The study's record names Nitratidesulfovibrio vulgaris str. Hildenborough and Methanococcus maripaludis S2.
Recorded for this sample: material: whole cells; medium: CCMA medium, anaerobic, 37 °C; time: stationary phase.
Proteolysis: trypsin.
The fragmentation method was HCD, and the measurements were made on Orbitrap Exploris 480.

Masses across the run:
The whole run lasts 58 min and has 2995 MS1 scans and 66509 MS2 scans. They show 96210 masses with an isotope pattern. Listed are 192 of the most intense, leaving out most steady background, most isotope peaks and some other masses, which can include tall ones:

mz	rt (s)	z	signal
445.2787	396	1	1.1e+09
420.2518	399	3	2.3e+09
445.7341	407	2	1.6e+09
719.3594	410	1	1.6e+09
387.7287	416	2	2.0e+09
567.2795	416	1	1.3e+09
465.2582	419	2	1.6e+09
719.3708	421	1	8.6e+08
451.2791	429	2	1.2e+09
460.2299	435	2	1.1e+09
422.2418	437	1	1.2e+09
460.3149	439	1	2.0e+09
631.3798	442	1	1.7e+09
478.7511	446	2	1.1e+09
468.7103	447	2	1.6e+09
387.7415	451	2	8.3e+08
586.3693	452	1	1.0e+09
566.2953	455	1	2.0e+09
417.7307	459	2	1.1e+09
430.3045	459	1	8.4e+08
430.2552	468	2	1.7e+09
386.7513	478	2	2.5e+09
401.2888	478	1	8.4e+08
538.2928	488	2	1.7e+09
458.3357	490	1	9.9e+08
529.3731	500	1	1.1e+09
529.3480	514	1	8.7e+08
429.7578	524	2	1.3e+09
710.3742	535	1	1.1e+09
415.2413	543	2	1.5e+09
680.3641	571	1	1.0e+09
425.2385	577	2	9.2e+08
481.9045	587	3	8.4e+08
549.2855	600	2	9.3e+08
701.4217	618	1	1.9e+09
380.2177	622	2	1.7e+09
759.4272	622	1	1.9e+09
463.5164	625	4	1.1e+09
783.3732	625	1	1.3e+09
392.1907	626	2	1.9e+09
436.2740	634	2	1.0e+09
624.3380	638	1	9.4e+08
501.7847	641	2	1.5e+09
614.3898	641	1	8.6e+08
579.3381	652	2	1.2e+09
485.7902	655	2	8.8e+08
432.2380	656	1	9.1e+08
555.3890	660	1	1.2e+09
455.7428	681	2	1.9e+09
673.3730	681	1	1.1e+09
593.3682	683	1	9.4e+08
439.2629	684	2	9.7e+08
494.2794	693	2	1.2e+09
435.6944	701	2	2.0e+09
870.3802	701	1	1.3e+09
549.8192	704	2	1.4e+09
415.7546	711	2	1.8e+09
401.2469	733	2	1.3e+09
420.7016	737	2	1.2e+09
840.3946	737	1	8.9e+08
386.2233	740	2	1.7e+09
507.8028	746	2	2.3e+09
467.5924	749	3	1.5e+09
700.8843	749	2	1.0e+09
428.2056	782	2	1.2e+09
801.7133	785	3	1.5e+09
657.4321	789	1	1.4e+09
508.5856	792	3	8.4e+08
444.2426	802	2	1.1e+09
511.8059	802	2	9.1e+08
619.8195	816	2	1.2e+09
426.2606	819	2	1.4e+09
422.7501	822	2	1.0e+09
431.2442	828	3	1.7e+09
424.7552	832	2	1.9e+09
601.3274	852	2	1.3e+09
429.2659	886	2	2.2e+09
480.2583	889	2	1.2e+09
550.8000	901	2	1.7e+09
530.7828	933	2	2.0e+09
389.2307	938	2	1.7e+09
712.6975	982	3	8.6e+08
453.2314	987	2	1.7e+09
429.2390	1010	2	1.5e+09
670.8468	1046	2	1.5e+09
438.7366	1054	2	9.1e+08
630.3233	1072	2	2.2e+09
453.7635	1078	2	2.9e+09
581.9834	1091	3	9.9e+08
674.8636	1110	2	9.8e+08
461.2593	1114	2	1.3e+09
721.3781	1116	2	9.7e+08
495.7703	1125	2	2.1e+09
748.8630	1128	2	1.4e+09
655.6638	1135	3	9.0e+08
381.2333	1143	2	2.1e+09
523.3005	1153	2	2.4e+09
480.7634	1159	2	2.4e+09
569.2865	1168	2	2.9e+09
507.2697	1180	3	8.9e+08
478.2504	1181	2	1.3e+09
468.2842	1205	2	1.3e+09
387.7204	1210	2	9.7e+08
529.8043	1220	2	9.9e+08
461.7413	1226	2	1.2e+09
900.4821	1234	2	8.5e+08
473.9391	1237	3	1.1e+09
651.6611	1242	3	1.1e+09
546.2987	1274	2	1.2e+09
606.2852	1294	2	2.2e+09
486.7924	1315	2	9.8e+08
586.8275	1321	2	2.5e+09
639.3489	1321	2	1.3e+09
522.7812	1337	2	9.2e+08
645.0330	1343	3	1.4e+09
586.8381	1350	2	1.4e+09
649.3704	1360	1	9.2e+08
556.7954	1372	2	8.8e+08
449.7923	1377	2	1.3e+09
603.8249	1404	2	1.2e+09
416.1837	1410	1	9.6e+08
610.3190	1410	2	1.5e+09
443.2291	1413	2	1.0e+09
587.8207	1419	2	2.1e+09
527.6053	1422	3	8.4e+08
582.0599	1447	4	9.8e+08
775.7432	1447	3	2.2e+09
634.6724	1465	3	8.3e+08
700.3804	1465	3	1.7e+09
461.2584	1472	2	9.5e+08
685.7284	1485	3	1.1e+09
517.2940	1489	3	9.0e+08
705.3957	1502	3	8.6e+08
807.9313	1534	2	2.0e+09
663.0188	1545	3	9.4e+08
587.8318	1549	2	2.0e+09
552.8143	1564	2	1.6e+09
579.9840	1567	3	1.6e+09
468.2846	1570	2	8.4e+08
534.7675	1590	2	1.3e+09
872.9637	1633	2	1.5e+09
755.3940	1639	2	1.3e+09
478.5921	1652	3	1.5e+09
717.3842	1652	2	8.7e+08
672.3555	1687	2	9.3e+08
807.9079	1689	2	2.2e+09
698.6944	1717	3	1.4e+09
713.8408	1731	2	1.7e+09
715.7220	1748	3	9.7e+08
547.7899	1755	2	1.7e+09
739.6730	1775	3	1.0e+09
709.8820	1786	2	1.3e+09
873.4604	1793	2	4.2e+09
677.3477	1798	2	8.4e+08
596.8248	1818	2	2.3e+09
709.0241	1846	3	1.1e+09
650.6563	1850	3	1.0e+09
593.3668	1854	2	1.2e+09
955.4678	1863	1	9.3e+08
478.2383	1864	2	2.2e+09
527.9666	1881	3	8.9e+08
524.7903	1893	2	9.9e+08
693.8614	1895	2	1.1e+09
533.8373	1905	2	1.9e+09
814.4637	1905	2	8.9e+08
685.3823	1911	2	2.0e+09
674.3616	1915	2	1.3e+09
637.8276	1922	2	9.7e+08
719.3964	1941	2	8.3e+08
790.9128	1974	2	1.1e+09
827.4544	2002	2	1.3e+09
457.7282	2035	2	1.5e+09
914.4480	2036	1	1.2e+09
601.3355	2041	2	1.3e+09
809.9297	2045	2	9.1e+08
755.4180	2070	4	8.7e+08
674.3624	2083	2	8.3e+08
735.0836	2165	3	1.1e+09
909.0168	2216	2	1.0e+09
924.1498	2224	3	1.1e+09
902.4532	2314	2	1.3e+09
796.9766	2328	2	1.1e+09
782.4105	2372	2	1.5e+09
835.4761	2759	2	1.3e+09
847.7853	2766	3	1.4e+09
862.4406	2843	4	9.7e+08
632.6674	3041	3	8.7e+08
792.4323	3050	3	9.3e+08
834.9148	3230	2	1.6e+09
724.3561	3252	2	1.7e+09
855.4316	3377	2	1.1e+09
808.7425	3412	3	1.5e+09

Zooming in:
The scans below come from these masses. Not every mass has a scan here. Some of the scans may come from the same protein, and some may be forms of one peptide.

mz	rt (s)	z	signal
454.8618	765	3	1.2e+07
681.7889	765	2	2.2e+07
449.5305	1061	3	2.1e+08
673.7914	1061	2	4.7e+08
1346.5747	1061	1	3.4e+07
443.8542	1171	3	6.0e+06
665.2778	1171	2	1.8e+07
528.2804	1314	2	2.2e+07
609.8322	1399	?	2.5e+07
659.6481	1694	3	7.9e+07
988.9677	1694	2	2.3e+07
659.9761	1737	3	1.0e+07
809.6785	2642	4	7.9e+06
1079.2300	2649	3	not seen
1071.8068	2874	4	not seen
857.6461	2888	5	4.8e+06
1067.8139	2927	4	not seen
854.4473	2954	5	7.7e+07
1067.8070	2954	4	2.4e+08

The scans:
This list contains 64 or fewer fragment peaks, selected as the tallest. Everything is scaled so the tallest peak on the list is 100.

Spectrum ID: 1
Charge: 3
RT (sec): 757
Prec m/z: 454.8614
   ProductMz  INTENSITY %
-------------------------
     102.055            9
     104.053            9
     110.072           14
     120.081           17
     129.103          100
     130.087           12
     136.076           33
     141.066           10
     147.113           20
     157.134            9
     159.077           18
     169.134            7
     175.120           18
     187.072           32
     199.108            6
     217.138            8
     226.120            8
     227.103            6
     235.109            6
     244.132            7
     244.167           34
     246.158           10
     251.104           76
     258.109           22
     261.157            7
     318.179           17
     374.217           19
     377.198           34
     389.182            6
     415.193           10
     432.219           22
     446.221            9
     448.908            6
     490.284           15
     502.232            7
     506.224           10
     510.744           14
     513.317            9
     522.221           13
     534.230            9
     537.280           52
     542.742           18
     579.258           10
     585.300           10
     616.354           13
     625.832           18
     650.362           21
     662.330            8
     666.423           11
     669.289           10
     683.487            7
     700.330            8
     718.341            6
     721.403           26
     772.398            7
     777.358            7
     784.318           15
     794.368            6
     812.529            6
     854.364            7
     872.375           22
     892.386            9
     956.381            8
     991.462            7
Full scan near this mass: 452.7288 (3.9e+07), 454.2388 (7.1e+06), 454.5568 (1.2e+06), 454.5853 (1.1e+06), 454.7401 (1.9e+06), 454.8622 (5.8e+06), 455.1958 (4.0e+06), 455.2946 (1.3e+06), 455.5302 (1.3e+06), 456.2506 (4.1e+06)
Peptide: DYKDFDM[Oxidation]NGNK [99%]
Source protein: inorganic diphosphatase (ppaC, Q72BJ9, Nitratidesulfovibrio vulgaris)
Explained peaks: imm. M at 104.053, imm. F at 120.081, y1-H2O at 129.103, y1-NH3 at 130.087, imm. Y at 136.076, y1 at 147.113, y2-NH3 at 244.132, a2 at 251.104, y2 at 261.157, y3 at 318.179, b3-H2O at 389.182, y4-NH3 at 415.193, y4 at 432.219, internal KDFD at 506.224, y9-CH4SO^2 at 510.744, b4 at 522.221, y9-NH3^2 at 534.230, y9^2 at 542.742, y5 at 579.258, b5 at 669.289, y7-CH4SO at 777.358, b6 at 784.318, y8-CH4SO at 892.386, y8 at 956.381
Likely co-fragmented peptide: GEALYAQR [z=2] - y1 at 175.120, b2 at 187.072, b3 at 258.109, y3 at 374.217, y4 at 537.280, y5 at 650.362, y6 at 721.403

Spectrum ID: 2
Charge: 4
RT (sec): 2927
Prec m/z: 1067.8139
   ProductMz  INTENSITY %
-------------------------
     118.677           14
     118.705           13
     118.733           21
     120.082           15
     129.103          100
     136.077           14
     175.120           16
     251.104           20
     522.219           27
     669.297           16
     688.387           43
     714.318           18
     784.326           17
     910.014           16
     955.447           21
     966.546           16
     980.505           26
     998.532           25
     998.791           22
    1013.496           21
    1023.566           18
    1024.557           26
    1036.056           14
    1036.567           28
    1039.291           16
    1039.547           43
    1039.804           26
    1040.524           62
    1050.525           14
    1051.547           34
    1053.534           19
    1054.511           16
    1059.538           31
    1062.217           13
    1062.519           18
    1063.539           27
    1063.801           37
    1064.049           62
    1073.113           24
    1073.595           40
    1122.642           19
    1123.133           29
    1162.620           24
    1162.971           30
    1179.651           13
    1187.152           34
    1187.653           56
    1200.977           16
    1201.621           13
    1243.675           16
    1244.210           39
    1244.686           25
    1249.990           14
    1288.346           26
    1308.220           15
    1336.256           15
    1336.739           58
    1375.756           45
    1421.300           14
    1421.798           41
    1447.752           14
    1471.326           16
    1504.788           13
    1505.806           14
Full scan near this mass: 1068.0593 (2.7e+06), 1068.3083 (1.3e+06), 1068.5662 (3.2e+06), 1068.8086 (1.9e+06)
Against scan 1, this peptide measures about 2905.66 Da heavier. Recurring here: that scan's b4, b5 and b6.
Peptide: DYKDFDMNGNKVGIGQLEVVDLSILEPVKAGLYEEITR [90%]
Source protein: inorganic diphosphatase (ppaC, Q72BJ9, Nitratidesulfovibrio vulgaris)
Explained peaks: imm. F at 120.082, imm. Y at 136.077, y1 at 175.120, a2 at 251.104, b4 at 522.219, b5 at 669.297, y12^2 at 688.387, b12^2 at 714.318, b6 at 784.326, y8 at 980.505, y18^2 at 1023.566, y9 at 1051.547, b19^2 at 1062.519, precursor-NH3^4 at 1063.539, y19^2 at 1073.113, y20^2 at 1122.642, y10-NH3 at 1162.620, y10 at 1179.651, y21^2 at 1187.152, y21^2+i at 1187.653, y22^2 at 1243.675, y24^2 at 1336.256, y12 at 1375.756, y26^2 at 1421.300, y26^2+i at 1421.798, y13 at 1504.788

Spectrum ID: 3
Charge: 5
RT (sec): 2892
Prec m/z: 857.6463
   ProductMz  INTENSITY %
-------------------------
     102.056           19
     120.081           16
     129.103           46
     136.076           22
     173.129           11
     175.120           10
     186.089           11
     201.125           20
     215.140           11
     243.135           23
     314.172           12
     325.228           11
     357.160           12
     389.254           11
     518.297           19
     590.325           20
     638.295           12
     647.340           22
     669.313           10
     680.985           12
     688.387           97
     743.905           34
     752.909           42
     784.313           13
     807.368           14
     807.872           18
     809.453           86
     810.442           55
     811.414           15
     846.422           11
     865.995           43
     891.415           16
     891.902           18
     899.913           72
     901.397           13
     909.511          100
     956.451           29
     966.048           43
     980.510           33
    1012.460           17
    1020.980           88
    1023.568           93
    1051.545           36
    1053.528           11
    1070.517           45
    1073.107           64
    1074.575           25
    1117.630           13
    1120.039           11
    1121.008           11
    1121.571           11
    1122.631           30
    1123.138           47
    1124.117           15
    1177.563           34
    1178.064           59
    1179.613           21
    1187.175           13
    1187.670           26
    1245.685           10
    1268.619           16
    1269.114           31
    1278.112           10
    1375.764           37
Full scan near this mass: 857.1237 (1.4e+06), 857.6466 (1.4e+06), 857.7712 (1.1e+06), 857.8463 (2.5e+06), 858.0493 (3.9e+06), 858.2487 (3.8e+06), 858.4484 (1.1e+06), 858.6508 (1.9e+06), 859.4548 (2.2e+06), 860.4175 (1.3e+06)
Compared with scan 2, this peptide measures about 15.97 Da heavier. Recurring here: scan 2's y1, y8, y9, y12, y12^2, y18^2, y19^2 and y20^2. Shifted by that mass, divided by the ion's charge: scan 2's b19^2 to 1070.517.
Peptide: DYKDFDM[Oxidation]NGNKVGIGQLEVVDLSILEPVKAGLYEEITR [99%]
Source protein: inorganic diphosphatase (ppaC, Q72BJ9, Nitratidesulfovibrio vulgaris)
Explained peaks: imm. E at 102.056, imm. F at 120.081, imm. Y at 136.076, internal LS-CO at 173.129, y1 at 175.120, internal GQ at 186.089, internal LS at 201.125, internal IT at 215.140, internal LE at 243.135, internal VVD at 314.172, internal PVK at 325.228, y3 at 389.254, y4 at 518.297, y10^2 at 590.325, y5 at 647.340, b18^3 at 680.985, y12^2 at 688.387, y13-H2O^2 at 743.905, y13^2 at 752.909, b6 at 784.313, b14^2 at 807.368, b14^2+i at 807.872, y14^2 at 809.453, y15^2 at 865.995, b16^2 at 899.913, y16^2 at 909.511, b17^2 at 956.451, y17^2 at 966.048, y8 at 980.510, b18-NH3^2 at 1012.460, b18^2 at 1020.980, y18^2 at 1023.568, y9 at 1051.545, b19^2 at 1070.517, y19^2 at 1073.107, b20^2 at 1120.039, y20^2 at 1122.631, y20^2+i at 1123.138, b21^2 at 1177.563, b21^2+i at 1178.064, b23-H2O^2 at 1268.619, b23-NH3^2 at 1269.114, y12 at 1375.764

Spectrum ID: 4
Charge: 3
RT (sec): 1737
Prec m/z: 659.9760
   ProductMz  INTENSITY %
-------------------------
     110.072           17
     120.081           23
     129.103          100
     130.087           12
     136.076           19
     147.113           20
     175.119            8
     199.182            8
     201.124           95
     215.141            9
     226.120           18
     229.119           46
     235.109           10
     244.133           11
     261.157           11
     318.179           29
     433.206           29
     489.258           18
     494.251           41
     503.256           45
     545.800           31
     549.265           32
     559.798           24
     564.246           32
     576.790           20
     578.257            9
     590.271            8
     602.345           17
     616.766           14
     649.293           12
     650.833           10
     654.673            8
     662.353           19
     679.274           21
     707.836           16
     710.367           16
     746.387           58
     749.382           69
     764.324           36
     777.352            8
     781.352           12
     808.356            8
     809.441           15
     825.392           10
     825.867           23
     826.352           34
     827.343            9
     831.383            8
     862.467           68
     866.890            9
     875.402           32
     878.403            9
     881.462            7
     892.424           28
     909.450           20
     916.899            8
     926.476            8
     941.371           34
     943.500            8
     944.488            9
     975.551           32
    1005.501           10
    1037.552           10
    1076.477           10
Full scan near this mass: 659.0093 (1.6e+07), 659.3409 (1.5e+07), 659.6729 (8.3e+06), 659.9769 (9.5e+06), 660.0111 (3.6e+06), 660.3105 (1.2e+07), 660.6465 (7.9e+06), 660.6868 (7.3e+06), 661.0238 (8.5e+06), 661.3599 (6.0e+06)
Relative to scan 1, this peptide measures about 615.34 Da heavier. Recurring here: that scan's y1, y2 and y3.
Peptide: DLVFRDYKDFDMN[Deamidated]GNK [99%]
Source protein: inorganic diphosphatase (ppaC, Q72BJ9, Nitratidesulfovibrio vulgaris)
Explained peaks: imm. F at 120.081, y1-H2O at 129.103, y1-NH3 at 130.087, imm. Y at 136.076, y1 at 147.113, a2 at 201.124, b2 at 229.119, y2-NH3 at 244.133, y2 at 261.157, y3 at 318.179, y4 at 433.206, y5 at 564.246, b9^2 at 576.790, y10^2 at 616.766, y6 at 679.274, b11^2 at 707.836, b6 at 746.387, y13^2 at 825.867, y14-NH3^2 at 866.890, y14^2 at 875.402, b7-NH3 at 892.424, b7 at 909.450, y8 at 941.371, b8 at 1037.552

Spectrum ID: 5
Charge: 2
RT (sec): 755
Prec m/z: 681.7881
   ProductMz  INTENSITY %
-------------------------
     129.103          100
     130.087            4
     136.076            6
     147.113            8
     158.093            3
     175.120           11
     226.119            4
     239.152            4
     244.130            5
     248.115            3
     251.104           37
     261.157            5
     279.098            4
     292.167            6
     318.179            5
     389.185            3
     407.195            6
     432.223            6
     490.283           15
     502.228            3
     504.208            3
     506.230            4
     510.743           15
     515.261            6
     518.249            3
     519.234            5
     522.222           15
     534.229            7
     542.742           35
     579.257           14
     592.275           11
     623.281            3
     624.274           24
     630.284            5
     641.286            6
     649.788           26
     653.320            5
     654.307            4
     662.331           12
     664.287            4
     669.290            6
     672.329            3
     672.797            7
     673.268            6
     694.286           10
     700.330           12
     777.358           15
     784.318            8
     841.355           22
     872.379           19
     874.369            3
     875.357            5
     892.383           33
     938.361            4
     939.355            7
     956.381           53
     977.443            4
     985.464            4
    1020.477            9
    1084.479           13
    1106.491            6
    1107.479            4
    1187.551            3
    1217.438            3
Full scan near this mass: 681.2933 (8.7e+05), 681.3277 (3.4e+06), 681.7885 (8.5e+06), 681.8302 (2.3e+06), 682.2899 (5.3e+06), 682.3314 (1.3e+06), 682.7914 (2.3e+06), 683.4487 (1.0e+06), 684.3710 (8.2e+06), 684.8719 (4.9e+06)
Same neutral mass as scan 1, at another charge and at about the same time. The peaks in common include scan 1's b6, y1, y2, y3, y4, y5, y8 and y9^2.
Peptide: DYKDFDM[Oxidation]NGNK [99%]
Source protein: inorganic diphosphatase (ppaC, Q72BJ9, Nitratidesulfovibrio vulgaris)
Explained peaks: y1-H2O at 129.103, y1-NH3 at 130.087, imm. Y at 136.076, y1 at 147.113, y2-NH3 at 244.130, a2 at 251.104, y2 at 261.157, b2 at 279.098, internal YK at 292.167, y3 at 318.179, b3-H2O at 389.185, b3 at 407.195, y4 at 432.223, b4-H2O at 504.208, internal KDFD at 506.230, y9-CH4SO^2 at 510.743, y5-CH4SO at 515.261, b4 at 522.222, y9-NH3^2 at 534.229, y9^2 at 542.742, y5 at 579.257, y10-CH4SO^2 at 592.275, y10^2 at 624.274, y6-CH4SO at 630.284, precursor-CH4SO^2 at 649.788, b5 at 669.290, precursor-NH3^2 at 673.268, y6 at 694.286, b6 at 784.318, y7 at 841.355, y8-CH4SO at 892.383, y8-NH3 at 939.355, y8 at 956.381, y9-CH4SO at 1020.477, y9 at 1084.479
Likely co-fragmented peptide: VREAEDGDIMAR [z=2] - y1 at 175.120, y4 at 490.283, y6 at 662.331, b6 at 700.330, y7 at 777.358, b8 at 872.379, y9 at 977.443, b9 at 985.464

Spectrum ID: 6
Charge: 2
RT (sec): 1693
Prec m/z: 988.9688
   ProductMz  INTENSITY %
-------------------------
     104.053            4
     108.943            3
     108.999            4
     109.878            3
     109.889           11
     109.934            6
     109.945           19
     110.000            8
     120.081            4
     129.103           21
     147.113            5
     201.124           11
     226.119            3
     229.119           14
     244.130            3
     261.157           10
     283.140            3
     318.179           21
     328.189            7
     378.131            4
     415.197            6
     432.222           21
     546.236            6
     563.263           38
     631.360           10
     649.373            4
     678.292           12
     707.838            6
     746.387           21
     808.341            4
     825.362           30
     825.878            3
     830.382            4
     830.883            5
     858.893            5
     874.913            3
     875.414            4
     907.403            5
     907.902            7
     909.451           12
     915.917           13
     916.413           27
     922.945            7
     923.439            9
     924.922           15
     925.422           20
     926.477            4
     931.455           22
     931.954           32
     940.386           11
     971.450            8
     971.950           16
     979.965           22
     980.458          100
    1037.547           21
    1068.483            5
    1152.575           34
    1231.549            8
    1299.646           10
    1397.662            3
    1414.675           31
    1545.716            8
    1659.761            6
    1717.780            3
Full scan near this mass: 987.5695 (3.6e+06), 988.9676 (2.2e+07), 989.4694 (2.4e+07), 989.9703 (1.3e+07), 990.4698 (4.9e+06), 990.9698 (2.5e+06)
Compared with scan 4, the neutral mass is about 0.98 Da lighter. Shared peaks include that scan's b2, b6, b7, b8, b11^2, y1, y2 and y3. Shifted by that mass, divided by the ion's charge: scan 4's y4 to 432.222, y5 to 563.263, y6 to 678.292, y8 to 940.386, y14^2 to 874.913.
Peptide: DLVFRDYKDFDMNGNK [99%]
Source protein: inorganic diphosphatase (ppaC, Q72BJ9, Nitratidesulfovibrio vulgaris)
Explained peaks: imm. M at 104.053, imm. F at 120.081, y1-H2O at 129.103, y1 at 147.113, a2 at 201.124, b2 at 229.119, y2-NH3 at 244.130, y2 at 261.157, y3 at 318.179, b3 at 328.189, internal DFD at 378.131, y4-NH3 at 415.197, y4 at 432.222, y5-NH3 at 546.236, y5 at 563.263, b5 at 631.360, y6 at 678.292, b11^2 at 707.838, b6 at 746.387, y7-NH3 at 808.341, y7 at 825.362, b13^2 at 830.382, b13^2+i at 830.883, b14^2 at 858.893, y14^2 at 874.913, y14^2+i at 875.414, b15-NH3^2 at 907.403, b15-NH3^2+i at 907.902, b7 at 909.451, b15^2 at 915.917, b15^2+i at 916.413, y15-NH3^2 at 922.945, y15-NH3^2+i at 923.439, y15^2 at 931.455, y15^2+i at 931.954, y8 at 940.386, precursor-H2O^2 at 979.965, precursor-NH3^2 at 980.458, b8 at 1037.547, y9 at 1068.483, b9 at 1152.575, y10 at 1231.549, b10 at 1299.646, b11 at 1414.675, b12 at 1545.716, b13 at 1659.761

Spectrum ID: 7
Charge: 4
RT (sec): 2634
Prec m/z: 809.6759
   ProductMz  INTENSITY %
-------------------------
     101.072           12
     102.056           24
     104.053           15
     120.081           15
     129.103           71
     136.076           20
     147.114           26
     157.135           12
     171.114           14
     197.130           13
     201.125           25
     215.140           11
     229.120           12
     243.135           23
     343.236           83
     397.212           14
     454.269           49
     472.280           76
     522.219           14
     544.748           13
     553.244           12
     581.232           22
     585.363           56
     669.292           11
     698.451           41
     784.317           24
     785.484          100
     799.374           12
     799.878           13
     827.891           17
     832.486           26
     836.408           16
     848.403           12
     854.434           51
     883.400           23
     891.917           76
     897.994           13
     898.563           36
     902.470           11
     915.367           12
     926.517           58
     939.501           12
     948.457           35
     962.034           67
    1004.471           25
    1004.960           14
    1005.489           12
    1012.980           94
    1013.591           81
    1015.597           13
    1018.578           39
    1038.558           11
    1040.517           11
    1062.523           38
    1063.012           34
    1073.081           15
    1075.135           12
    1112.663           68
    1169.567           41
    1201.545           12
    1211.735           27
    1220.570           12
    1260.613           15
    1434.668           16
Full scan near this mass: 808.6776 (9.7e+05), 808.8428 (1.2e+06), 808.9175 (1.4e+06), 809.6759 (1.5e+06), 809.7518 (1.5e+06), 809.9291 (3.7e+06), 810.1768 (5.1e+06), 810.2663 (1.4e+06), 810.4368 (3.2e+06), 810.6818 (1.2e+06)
Relative to scan 2, the neutral mass is about 1032.55 Da lighter. The peaks in common include that scan's b4, b5, b6 and b19^2.
Peptide: DYKDFDMNGNKVGIGQLEVVDLSILEPVK [99%]
Source protein: inorganic diphosphatase (ppaC, Q72BJ9, Nitratidesulfovibrio vulgaris)
Explained peaks: imm. Q at 101.072, imm. E at 102.056, imm. M at 104.053, imm. F at 120.081, y1-H2O at 129.103, imm. Y at 136.076, y1 at 147.114, internal GI at 171.114, internal PV at 197.130, internal LS at 201.125, internal LE-CO at 215.140, internal EV at 229.120, internal LE at 243.135, y3 at 343.236, y4-H2O at 454.269, y4 at 472.280, b4 at 522.219, y5 at 585.363, b5 at 669.292, y6 at 698.451, b6 at 784.317, y7 at 785.484, b14^2 at 799.374, b14^2+i at 799.878, b15^2 at 827.891, b16-NH3^2 at 883.400, b16^2 at 891.917, y8 at 898.563, b7 at 915.367, b17^2 at 948.457, b18-NH3^2 at 1004.471, b18^2 at 1012.980, y9 at 1013.591, b19^2 at 1062.523, y10 at 1112.663, b21^2 at 1169.567, y11 at 1211.735, b23-H2O^2 at 1260.613

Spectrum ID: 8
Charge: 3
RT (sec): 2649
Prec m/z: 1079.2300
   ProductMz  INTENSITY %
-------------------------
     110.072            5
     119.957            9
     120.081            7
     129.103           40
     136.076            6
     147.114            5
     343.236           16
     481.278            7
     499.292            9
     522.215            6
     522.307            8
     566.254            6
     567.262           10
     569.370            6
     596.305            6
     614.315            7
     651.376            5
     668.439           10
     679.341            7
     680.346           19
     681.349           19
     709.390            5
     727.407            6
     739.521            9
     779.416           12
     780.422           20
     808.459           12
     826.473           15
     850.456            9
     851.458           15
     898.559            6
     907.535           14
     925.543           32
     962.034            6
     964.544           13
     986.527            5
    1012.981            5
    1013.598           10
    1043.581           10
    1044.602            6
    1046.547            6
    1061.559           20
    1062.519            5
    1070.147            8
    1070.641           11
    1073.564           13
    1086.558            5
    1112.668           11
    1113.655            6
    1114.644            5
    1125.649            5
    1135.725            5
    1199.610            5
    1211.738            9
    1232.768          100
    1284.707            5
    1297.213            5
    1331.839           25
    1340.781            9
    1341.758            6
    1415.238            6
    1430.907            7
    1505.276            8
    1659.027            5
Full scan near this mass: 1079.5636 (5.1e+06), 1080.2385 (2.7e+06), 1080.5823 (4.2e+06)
Same neutral mass as scan 7, at another charge and at about the same time. Recurring here: that scan's b18^2, b19^2, y1, y3, y9, y10 and y11.
Peptide: DYKDFDMNGNKVGIGQLEVVDLSILEPVK [90%]
Source protein: inorganic diphosphatase (ppaC, Q72BJ9, Nitratidesulfovibrio vulgaris)
Explained peaks: imm. F at 120.081, y1-H2O at 129.103, imm. Y at 136.076, y1 at 147.114, y3 at 343.236, b18^2 at 1012.981, y9 at 1013.598, b19^2 at 1062.519, precursor-NH3^3 at 1073.564, y10 at 1112.668, y11 at 1211.738, y12 at 1340.781
Likely co-fragmented peptide: EQKIDLVVPGPELPLVLGLK [z=2] - b4 at 499.292, b6 at 727.407, b7 at 826.473, b8 at 925.543, y11 at 1135.725, y12 at 1232.768, y13 at 1331.839, y14 at 1430.907, y16 at 1659.027

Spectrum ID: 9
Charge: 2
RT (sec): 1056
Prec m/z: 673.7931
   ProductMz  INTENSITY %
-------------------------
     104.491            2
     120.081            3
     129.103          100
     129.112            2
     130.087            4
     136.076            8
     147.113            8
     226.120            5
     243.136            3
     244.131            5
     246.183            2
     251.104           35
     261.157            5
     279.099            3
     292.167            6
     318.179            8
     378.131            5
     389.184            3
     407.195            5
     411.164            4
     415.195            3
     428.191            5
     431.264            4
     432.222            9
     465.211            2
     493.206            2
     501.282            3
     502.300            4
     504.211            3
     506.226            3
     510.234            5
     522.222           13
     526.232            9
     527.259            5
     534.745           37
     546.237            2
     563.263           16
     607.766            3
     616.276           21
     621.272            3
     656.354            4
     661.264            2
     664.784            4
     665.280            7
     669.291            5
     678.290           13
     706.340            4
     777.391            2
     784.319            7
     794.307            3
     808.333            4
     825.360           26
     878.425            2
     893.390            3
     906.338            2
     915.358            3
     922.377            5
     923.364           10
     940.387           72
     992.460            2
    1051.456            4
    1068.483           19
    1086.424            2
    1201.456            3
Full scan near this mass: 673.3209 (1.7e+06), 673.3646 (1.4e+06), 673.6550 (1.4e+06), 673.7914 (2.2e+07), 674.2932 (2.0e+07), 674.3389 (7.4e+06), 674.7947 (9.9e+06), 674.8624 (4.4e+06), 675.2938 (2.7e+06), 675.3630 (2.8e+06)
Compared with scan 5, this peptide measures about 15.99 Da lighter. Shared peaks include scan 5's b3, b4, b5, b6, y1, y2, y3 and y4. Shifted by that mass: scan 5's y5 to 563.263, y6 to 678.290, y7 to 825.360, y8 to 940.387, y9 to 1068.483.
Peptide: DYKDFDMNGNK [99%]
Source protein: inorganic diphosphatase (ppaC, Q72BJ9, Nitratidesulfovibrio vulgaris)
Explained peaks: imm. F at 120.081, y1-H2O at 129.103, y1-NH3 at 130.087, imm. Y at 136.076, y1 at 147.113, y2-NH3 at 244.131, a2 at 251.104, y2 at 261.157, b2 at 279.099, internal YK at 292.167, y3 at 318.179, internal DFD at 378.131, b3-H2O at 389.184, b3 at 407.195, y4-NH3 at 415.195, y4 at 432.222, b4-H2O at 504.211, internal KDFD at 506.226, b4 at 522.222, y9-NH3^2 at 526.232, y9^2 at 534.745, y5-NH3 at 546.237, y5 at 563.263, y10-NH3^2 at 607.766, y10^2 at 616.276, y6-NH3 at 661.264, precursor-H2O^2 at 664.784, precursor-NH3^2 at 665.280, b5 at 669.291, y6 at 678.290, b6 at 784.319, y7-NH3 at 808.333, y7 at 825.360, b7 at 915.358, y8-H2O at 922.377, y8-NH3 at 923.364, y8 at 940.387, y9-NH3 at 1051.456, y9 at 1068.483, b9 at 1086.424

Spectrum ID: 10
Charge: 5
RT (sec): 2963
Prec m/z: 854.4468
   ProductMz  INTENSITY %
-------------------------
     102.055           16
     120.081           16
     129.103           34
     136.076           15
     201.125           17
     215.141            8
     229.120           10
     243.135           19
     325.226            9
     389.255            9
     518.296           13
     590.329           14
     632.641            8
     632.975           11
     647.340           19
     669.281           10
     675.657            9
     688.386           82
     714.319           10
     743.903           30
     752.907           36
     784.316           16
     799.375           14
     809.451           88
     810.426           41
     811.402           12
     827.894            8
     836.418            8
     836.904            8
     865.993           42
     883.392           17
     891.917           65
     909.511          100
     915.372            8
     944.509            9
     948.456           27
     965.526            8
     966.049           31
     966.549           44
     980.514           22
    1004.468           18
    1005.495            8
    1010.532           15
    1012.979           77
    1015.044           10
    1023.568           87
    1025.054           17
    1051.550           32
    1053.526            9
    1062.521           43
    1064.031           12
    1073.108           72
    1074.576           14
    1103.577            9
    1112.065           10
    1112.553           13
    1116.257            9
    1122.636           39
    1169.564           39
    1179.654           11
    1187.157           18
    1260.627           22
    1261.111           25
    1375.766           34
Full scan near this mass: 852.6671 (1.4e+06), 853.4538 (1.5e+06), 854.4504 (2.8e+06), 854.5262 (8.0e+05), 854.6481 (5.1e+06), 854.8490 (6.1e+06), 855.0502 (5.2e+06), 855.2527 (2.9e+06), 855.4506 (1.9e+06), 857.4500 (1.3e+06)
Same neutral mass as scan 2, at another charge. Recurring here: that scan's y9, y10, y12, y12^2, y18^2, y19^2, y20^2 and y21^2.
Peptide: DYKDFDMNGNKVGIGQLEVVDLSILEPVKAGLYEEITR [99%]
Source protein: inorganic diphosphatase (ppaC, Q72BJ9, Nitratidesulfovibrio vulgaris)
Explained peaks: imm. E at 102.055, imm. F at 120.081, imm. Y at 136.076, internal LS at 201.125, internal IT at 215.141, internal EV at 229.120, internal LE at 243.135, internal PVK at 325.226, y3 at 389.255, y4 at 518.296, y10^2 at 590.329, b17^3 at 632.641, b17^3+i at 632.975, y5 at 647.340, b18^3 at 675.657, y12^2 at 688.386, b12^2 at 714.319, y13-H2O^2 at 743.903, y13^2 at 752.907, b6 at 784.316, b14^2 at 799.375, y14^2 at 809.451, b15^2 at 827.894, y15^2 at 865.993, b16-NH3^2 at 883.392, b16^2 at 891.917, y16^2 at 909.511, b7 at 915.372, b17^2 at 948.456, y17^2 at 966.049, y17^2+i at 966.549, y8 at 980.514, b18-NH3^2 at 1004.468, b18^2 at 1012.979, y18-NH3^2 at 1015.044, y18^2 at 1023.568, y9 at 1051.550, b19^2 at 1062.521, y19^2 at 1073.108, y20^2 at 1122.636, b21^2 at 1169.564, y10 at 1179.654, y21^2 at 1187.157, b23-H2O^2 at 1260.627, b23-NH3^2 at 1261.111, y12 at 1375.766

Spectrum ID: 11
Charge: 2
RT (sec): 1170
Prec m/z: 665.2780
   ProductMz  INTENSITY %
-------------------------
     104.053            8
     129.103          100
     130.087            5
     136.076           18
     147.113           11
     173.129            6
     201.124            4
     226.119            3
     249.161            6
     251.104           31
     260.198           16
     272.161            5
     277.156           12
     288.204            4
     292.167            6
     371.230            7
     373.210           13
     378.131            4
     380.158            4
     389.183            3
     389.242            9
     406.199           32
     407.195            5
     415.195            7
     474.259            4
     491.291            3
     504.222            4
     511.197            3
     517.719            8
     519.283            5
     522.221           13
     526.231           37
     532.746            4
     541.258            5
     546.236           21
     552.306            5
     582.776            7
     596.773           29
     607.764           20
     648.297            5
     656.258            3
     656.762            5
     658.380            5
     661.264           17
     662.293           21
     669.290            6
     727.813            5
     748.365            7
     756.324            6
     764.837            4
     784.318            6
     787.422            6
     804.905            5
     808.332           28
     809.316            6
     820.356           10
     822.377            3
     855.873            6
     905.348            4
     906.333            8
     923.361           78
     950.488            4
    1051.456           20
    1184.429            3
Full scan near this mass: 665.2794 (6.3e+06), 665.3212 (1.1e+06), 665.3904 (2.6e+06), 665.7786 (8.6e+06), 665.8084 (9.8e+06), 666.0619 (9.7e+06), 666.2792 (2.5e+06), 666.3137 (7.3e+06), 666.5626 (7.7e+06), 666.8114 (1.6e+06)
Relative to scan 9, this peptide measures about 17.03 Da lighter. Shared peaks include that scan's b3, b4, b5, b6 and y1. Shifted by that mass: scan 9's y4 to 415.195, y5 to 546.236, y6 to 661.264, y7 to 808.332, y8 to 923.361.
Peptide: DYKDFDMNGN[Ammonia-loss]K [55%]; or DYKDFDMN[Ammonia-loss]GNK [20%]
Source protein: inorganic diphosphatase (ppaC, Q72BJ9, Nitratidesulfovibrio vulgaris), if the peptide is right
Explained peaks (top candidate): imm. M at 104.053, y1-H2O at 129.103, y1-NH3 at 130.087, imm. Y at 136.076, y1 at 147.113, y2-H2O at 226.119, a2 at 251.104, internal YK at 292.167, internal DFD at 378.131, b3-H2O at 389.183, b3 at 407.195, y4 at 415.195, y9-NH3^2 at 517.719, b4 at 522.221, y9^2 at 526.231, y5 at 546.236, y10^2 at 607.764, precursor-NH3^2 at 656.762, y6 at 661.264, b5 at 669.290, a6 at 756.324, b6 at 784.318, y7 at 808.332, y8-H2O at 905.348, y8-NH3 at 906.333, y8 at 923.361, y9 at 1051.456

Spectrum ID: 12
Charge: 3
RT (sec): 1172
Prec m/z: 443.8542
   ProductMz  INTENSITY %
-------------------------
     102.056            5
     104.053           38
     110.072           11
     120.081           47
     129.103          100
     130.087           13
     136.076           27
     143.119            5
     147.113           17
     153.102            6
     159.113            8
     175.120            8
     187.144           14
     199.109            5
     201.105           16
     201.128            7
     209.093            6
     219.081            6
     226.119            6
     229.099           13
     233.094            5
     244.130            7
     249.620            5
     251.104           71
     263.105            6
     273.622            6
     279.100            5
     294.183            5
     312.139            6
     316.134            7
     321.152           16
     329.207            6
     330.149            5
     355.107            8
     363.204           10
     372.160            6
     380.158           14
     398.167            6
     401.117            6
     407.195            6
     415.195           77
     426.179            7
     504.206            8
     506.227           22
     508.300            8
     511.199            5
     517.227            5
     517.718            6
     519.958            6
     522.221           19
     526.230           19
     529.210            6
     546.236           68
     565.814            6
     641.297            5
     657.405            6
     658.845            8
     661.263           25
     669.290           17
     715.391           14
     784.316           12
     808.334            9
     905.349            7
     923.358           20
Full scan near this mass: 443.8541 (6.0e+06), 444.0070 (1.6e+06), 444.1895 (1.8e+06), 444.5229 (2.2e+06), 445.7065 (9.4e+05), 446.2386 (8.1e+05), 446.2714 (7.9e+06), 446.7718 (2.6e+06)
Compared with scan 9, the neutral mass is about 17.03 Da lighter. Recurring here: scan 9's b2, b3, b4, b5, b6 and y1. Shifted by that mass: that scan's y2 to 244.130, y4 to 415.195, y5 to 546.236, y6 to 661.263, y7 to 808.334.
Peptide: DYKDFDMNGN[Ammonia-loss]K [55%]; or DYKDFDMN[Ammonia-loss]GNK [20%]
Source protein: inorganic diphosphatase (ppaC, Q72BJ9, Nitratidesulfovibrio vulgaris), if the peptide is right
Explained peaks (top candidate): imm. M at 104.053, imm. F at 120.081, y1-H2O at 129.103, y1-NH3 at 130.087, imm. Y at 136.076, y1 at 147.113, y2-H2O at 226.119, y2 at 244.130, a2 at 251.104, internal DF at 263.105, y5^2 at 273.622, b2 at 279.100, y4-NH3 at 398.167, b3 at 407.195, y4 at 415.195, b4-H2O at 504.206, internal KDFD at 506.227, y9-H2O^2 at 517.227, y9-NH3^2 at 517.718, b4 at 522.221, y9^2 at 526.230, y5-NH3 at 529.210, y5 at 546.236, a5 at 641.297, y6 at 661.263, b5 at 669.290, b6 at 784.316, y7 at 808.334, y8-H2O at 905.349, y8 at 923.358

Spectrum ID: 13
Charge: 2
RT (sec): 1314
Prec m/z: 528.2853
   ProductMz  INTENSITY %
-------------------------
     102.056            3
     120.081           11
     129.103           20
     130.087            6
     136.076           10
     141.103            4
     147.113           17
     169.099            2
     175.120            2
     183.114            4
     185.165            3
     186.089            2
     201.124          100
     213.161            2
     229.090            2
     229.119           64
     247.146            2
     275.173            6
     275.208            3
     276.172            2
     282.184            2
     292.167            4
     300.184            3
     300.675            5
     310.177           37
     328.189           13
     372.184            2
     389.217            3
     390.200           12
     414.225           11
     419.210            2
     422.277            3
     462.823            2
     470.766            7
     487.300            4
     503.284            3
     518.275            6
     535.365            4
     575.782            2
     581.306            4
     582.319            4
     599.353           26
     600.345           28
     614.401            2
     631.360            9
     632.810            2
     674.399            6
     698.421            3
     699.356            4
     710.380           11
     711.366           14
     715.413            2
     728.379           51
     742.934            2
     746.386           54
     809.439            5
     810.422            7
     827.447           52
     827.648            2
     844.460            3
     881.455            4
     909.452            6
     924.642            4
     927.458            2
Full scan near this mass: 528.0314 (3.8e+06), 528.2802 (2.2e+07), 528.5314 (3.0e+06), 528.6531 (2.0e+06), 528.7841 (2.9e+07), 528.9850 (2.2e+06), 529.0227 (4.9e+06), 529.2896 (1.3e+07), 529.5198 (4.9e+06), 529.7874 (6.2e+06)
Compared with scan 6, the neutral mass is about 921.37 Da lighter. Shared peaks include scan 6's b2, b3, b5, b6, b7 and y1. Moved by the same mass, divided by the ion's charge: that scan's y10 to 310.177 (y2 here), y14^2 to 414.225 (y6^2 here), y15^2 to 470.766 (y7^2 here).
Peptide: DLVFRDYK [99%]
Source protein: inorganic diphosphatase (ppaC, Q72BJ9, Nitratidesulfovibrio vulgaris)
Explained peaks: imm. F at 120.081, y1-H2O at 129.103, y1-NH3 at 130.087, imm. Y at 136.076, y1 at 147.113, internal LV-CO at 185.165, a2 at 201.124, internal LV at 213.161, b2 at 229.119, internal VF at 247.146, y2-H2O at 292.167, y2 at 310.177, b3 at 328.189, y6^2 at 414.225, y7^2 at 470.766, internal VFRD at 518.275, y4 at 581.306, b5 at 631.360, y5 at 728.379, b6 at 746.386, y6-H2O at 809.439, y6-NH3 at 810.422, y6 at 827.447, a7 at 881.455, b7 at 909.452

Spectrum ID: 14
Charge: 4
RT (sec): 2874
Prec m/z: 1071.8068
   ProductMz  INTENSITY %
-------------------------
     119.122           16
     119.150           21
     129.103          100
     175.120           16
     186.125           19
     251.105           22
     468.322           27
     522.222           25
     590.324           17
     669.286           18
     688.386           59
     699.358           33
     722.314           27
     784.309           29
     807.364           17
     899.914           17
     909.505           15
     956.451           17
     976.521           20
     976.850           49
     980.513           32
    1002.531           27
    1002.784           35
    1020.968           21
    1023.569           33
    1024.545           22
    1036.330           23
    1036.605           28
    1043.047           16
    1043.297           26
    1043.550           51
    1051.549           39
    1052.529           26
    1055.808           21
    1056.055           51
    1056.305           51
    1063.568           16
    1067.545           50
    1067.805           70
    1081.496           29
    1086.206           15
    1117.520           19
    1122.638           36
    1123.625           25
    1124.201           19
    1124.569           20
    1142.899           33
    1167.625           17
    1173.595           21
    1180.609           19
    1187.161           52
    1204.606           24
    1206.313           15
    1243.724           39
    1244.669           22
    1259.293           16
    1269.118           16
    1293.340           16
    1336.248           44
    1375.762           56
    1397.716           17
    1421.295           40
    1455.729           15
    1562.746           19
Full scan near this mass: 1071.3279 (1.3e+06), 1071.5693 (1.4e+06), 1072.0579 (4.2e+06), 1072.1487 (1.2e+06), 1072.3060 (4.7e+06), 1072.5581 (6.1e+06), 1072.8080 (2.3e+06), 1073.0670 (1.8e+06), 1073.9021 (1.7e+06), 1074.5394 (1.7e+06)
The same neutral mass as scan 3, at another charge and at about the same time. The peaks in common include that scan's y8, y9, y10^2, y12, y12^2, y16^2, y18^2 and y20^2.
Peptide: DYKDFDM[Oxidation]NGNKVGIGQLEVVDLSILEPVKAGLYEEITR [90%]
Source protein: inorganic diphosphatase (ppaC, Q72BJ9, Nitratidesulfovibrio vulgaris)
Explained peaks: y1 at 175.120, y3-H2O^2 at 186.125, a2 at 251.105, b4 at 522.222, y10^2 at 590.324, b5 at 669.286, y12^2 at 688.386, b12^2 at 722.314, b6 at 784.309, b14^2 at 807.364, b16^2 at 899.914, y16^2 at 909.505, b17^2 at 956.451, y8 at 980.513, b18^2 at 1020.968, y18^2 at 1023.569, y37^4 at 1043.047, y37^4+i at 1043.297, y37^4+2i at 1043.550, y9 at 1051.549, precursor-CH4SO^4 at 1055.808, precursor-CH4SO^4+i at 1056.055, precursor-CH4SO^4+2i at 1056.305, precursor-NH3^4 at 1067.545, precursor-NH3^4+i at 1067.805, y20^2 at 1122.638, y32^3 at 1167.625, y21^2 at 1187.161, b23-NH3^2 at 1269.118, y35^3 at 1293.340, y24^2 at 1336.248, y12 at 1375.762, y26^2 at 1421.295

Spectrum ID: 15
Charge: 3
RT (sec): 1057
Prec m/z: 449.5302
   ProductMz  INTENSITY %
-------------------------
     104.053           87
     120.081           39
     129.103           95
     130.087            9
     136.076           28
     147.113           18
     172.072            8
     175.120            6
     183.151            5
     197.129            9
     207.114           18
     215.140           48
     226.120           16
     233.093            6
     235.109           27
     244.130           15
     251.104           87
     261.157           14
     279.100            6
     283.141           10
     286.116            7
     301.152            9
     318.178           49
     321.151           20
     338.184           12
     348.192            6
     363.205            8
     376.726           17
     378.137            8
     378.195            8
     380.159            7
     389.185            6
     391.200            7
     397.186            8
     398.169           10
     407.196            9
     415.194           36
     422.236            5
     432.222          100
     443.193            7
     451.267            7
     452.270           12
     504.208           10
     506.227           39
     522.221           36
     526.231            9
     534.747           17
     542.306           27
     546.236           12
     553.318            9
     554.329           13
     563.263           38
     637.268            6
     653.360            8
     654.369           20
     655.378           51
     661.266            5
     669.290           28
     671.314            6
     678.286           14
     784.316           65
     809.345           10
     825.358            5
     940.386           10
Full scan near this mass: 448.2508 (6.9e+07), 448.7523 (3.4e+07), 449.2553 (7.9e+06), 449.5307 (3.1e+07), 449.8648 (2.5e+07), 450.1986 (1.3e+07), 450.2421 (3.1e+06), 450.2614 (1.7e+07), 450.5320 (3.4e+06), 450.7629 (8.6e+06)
Same neutral mass as scan 9, in a different charge state and at about the same time. Shared peaks include that scan's y2, y3, y4, y5, y6, y7, y8 and y9^2.
Peptide: DYKDFDMNGNK [99%]
Source protein: inorganic diphosphatase (ppaC, Q72BJ9, Nitratidesulfovibrio vulgaris)
Explained peaks: imm. M at 104.053, imm. F at 120.081, y1-H2O at 129.103, y1-NH3 at 130.087, imm. Y at 136.076, y1 at 147.113, internal NG at 172.072, y2-NH3 at 244.130, a2 at 251.104, y2 at 261.157, b2 at 279.100, internal NGN at 286.116, y3-NH3 at 301.152, y3 at 318.178, b3-H2O at 389.185, internal KDF at 391.200, b3 at 407.196, y4-NH3 at 415.194, y4 at 432.222, b4-H2O at 504.208, internal KDFD at 506.227, b4 at 522.221, y9-NH3^2 at 526.231, y9^2 at 534.747, y5-NH3 at 546.236, y5 at 563.263, y6-NH3 at 661.266, b5 at 669.290, y6 at 678.286, b6 at 784.316, y7 at 825.358, y8 at 940.386

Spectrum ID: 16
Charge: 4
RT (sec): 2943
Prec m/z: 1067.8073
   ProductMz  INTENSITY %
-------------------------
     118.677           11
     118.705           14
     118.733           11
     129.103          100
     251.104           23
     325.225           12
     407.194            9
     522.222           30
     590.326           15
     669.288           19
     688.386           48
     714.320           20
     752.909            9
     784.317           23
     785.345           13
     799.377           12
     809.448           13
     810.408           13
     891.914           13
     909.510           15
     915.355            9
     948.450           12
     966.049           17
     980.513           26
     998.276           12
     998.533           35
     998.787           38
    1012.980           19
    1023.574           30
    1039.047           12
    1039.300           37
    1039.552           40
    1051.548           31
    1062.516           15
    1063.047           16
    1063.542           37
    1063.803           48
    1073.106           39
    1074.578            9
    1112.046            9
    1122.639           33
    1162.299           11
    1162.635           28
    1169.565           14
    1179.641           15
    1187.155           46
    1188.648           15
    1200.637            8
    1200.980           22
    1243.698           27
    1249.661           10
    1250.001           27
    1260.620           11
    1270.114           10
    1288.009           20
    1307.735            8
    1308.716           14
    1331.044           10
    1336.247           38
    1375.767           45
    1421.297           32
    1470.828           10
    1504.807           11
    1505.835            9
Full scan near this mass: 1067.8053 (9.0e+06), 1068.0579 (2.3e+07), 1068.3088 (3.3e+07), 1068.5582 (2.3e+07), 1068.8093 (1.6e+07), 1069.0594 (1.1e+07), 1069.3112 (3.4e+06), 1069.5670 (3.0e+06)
Same neutral mass as scan 10, in a different charge state and at about the same time. The peaks in common include that scan's y13^2, y14^2, y16^2, y17^2, y18^2, y19^2, y20^2 and y21^2.
Peptide: DYKDFDMNGNKVGIGQLEVVDLSILEPVKAGLYEEITR [99%]
Source protein: inorganic diphosphatase (ppaC, Q72BJ9, Nitratidesulfovibrio vulgaris)
Explained peaks: a2 at 251.104, internal PVK at 325.225, b3 at 407.194, b4 at 522.222, y10^2 at 590.326, b5 at 669.288, y12^2 at 688.386, b12^2 at 714.320, y13^2 at 752.909, b6 at 784.317, b14^2 at 799.377, y14^2 at 809.448, y6 at 810.408, b16^2 at 891.914, y16^2 at 909.510, b7 at 915.355, b17^2 at 948.450, y17^2 at 966.049, y8 at 980.513, y36^4 at 998.276, y36^4+i at 998.533, y36^4+2i at 998.787, b18^2 at 1012.980, y18^2 at 1023.574, y37^4 at 1039.047, y37^4+i at 1039.300, y37^4+2i at 1039.552, y9 at 1051.548, b19^2 at 1062.516, precursor-NH3^4 at 1063.542, y19^2 at 1073.106, b20^2 at 1112.046, y20^2 at 1122.639, y32^3 at 1162.299, y32^3+i at 1162.635, b21^2 at 1169.565, y10 at 1179.641, y21^2 at 1187.155, y33^3 at 1200.637, y33^3+i at 1200.980, y22^2 at 1243.698, y34^3 at 1249.661, y34^3+i at 1250.001, b23-H2O^2 at 1260.620, y35^3 at 1288.009, y23^2 at 1307.735, y24^2 at 1336.247, y12 at 1375.767, y26^2 at 1421.297, y27^2 at 1470.828, y13 at 1504.807

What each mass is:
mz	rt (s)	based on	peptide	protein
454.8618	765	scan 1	DYKDFDM[Oxidation]NGNK	ppaC
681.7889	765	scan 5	DYKDFDM[Oxidation]NGNK	ppaC
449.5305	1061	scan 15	DYKDFDMNGNK	ppaC
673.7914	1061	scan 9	DYKDFDMNGNK	ppaC
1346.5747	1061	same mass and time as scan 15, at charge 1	DYKDFDMNGNK	ppaC
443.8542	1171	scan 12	DYKDFDMNGN[Ammonia-loss]K (uncertain)	ppaC, if the peptide is right
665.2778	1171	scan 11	DYKDFDMNGN[Ammonia-loss]K (uncertain)	ppaC, if the peptide is right
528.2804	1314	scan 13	DLVFRDYK	ppaC
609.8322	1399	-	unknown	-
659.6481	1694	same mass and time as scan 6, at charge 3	DLVFRDYKDFDMNGNK	ppaC
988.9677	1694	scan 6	DLVFRDYKDFDMNGNK	ppaC
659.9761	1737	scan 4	DLVFRDYKDFDMN[Deamidated]GNK	ppaC
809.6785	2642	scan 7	DYKDFDMNGNKVGIGQLEVVDLSILEPVK	ppaC
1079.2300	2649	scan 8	DYKDFDMNGNKVGIGQLEVVDLSILEPVK	ppaC
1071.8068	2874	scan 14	DYKDFDM[Oxidation]NGNKVGIGQLEVVDLSILEPVKAGLYEEITR	ppaC
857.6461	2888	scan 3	DYKDFDM[Oxidation]NGNKVGIGQLEVVDLSILEPVKAGLYEEITR	ppaC
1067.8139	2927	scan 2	DYKDFDMNGNKVGIGQLEVVDLSILEPVKAGLYEEITR	ppaC
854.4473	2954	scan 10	DYKDFDMNGNKVGIGQLEVVDLSILEPVKAGLYEEITR	ppaC
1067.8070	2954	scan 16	DYKDFDMNGNKVGIGQLEVVDLSILEPVKAGLYEEITR	ppaC

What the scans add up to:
- Scans 1, 2, 3, 4, 5, 6, 7, 8, 9, 10, 13, 14, 15 and 16: 5 peptides of inorganic diphosphatase (ppaC, Q72BJ9, Nitratidesulfovibrio vulgaris). These scans cover residues 196-238 of its 306 residues. Scans 11 and 12 may belong here too.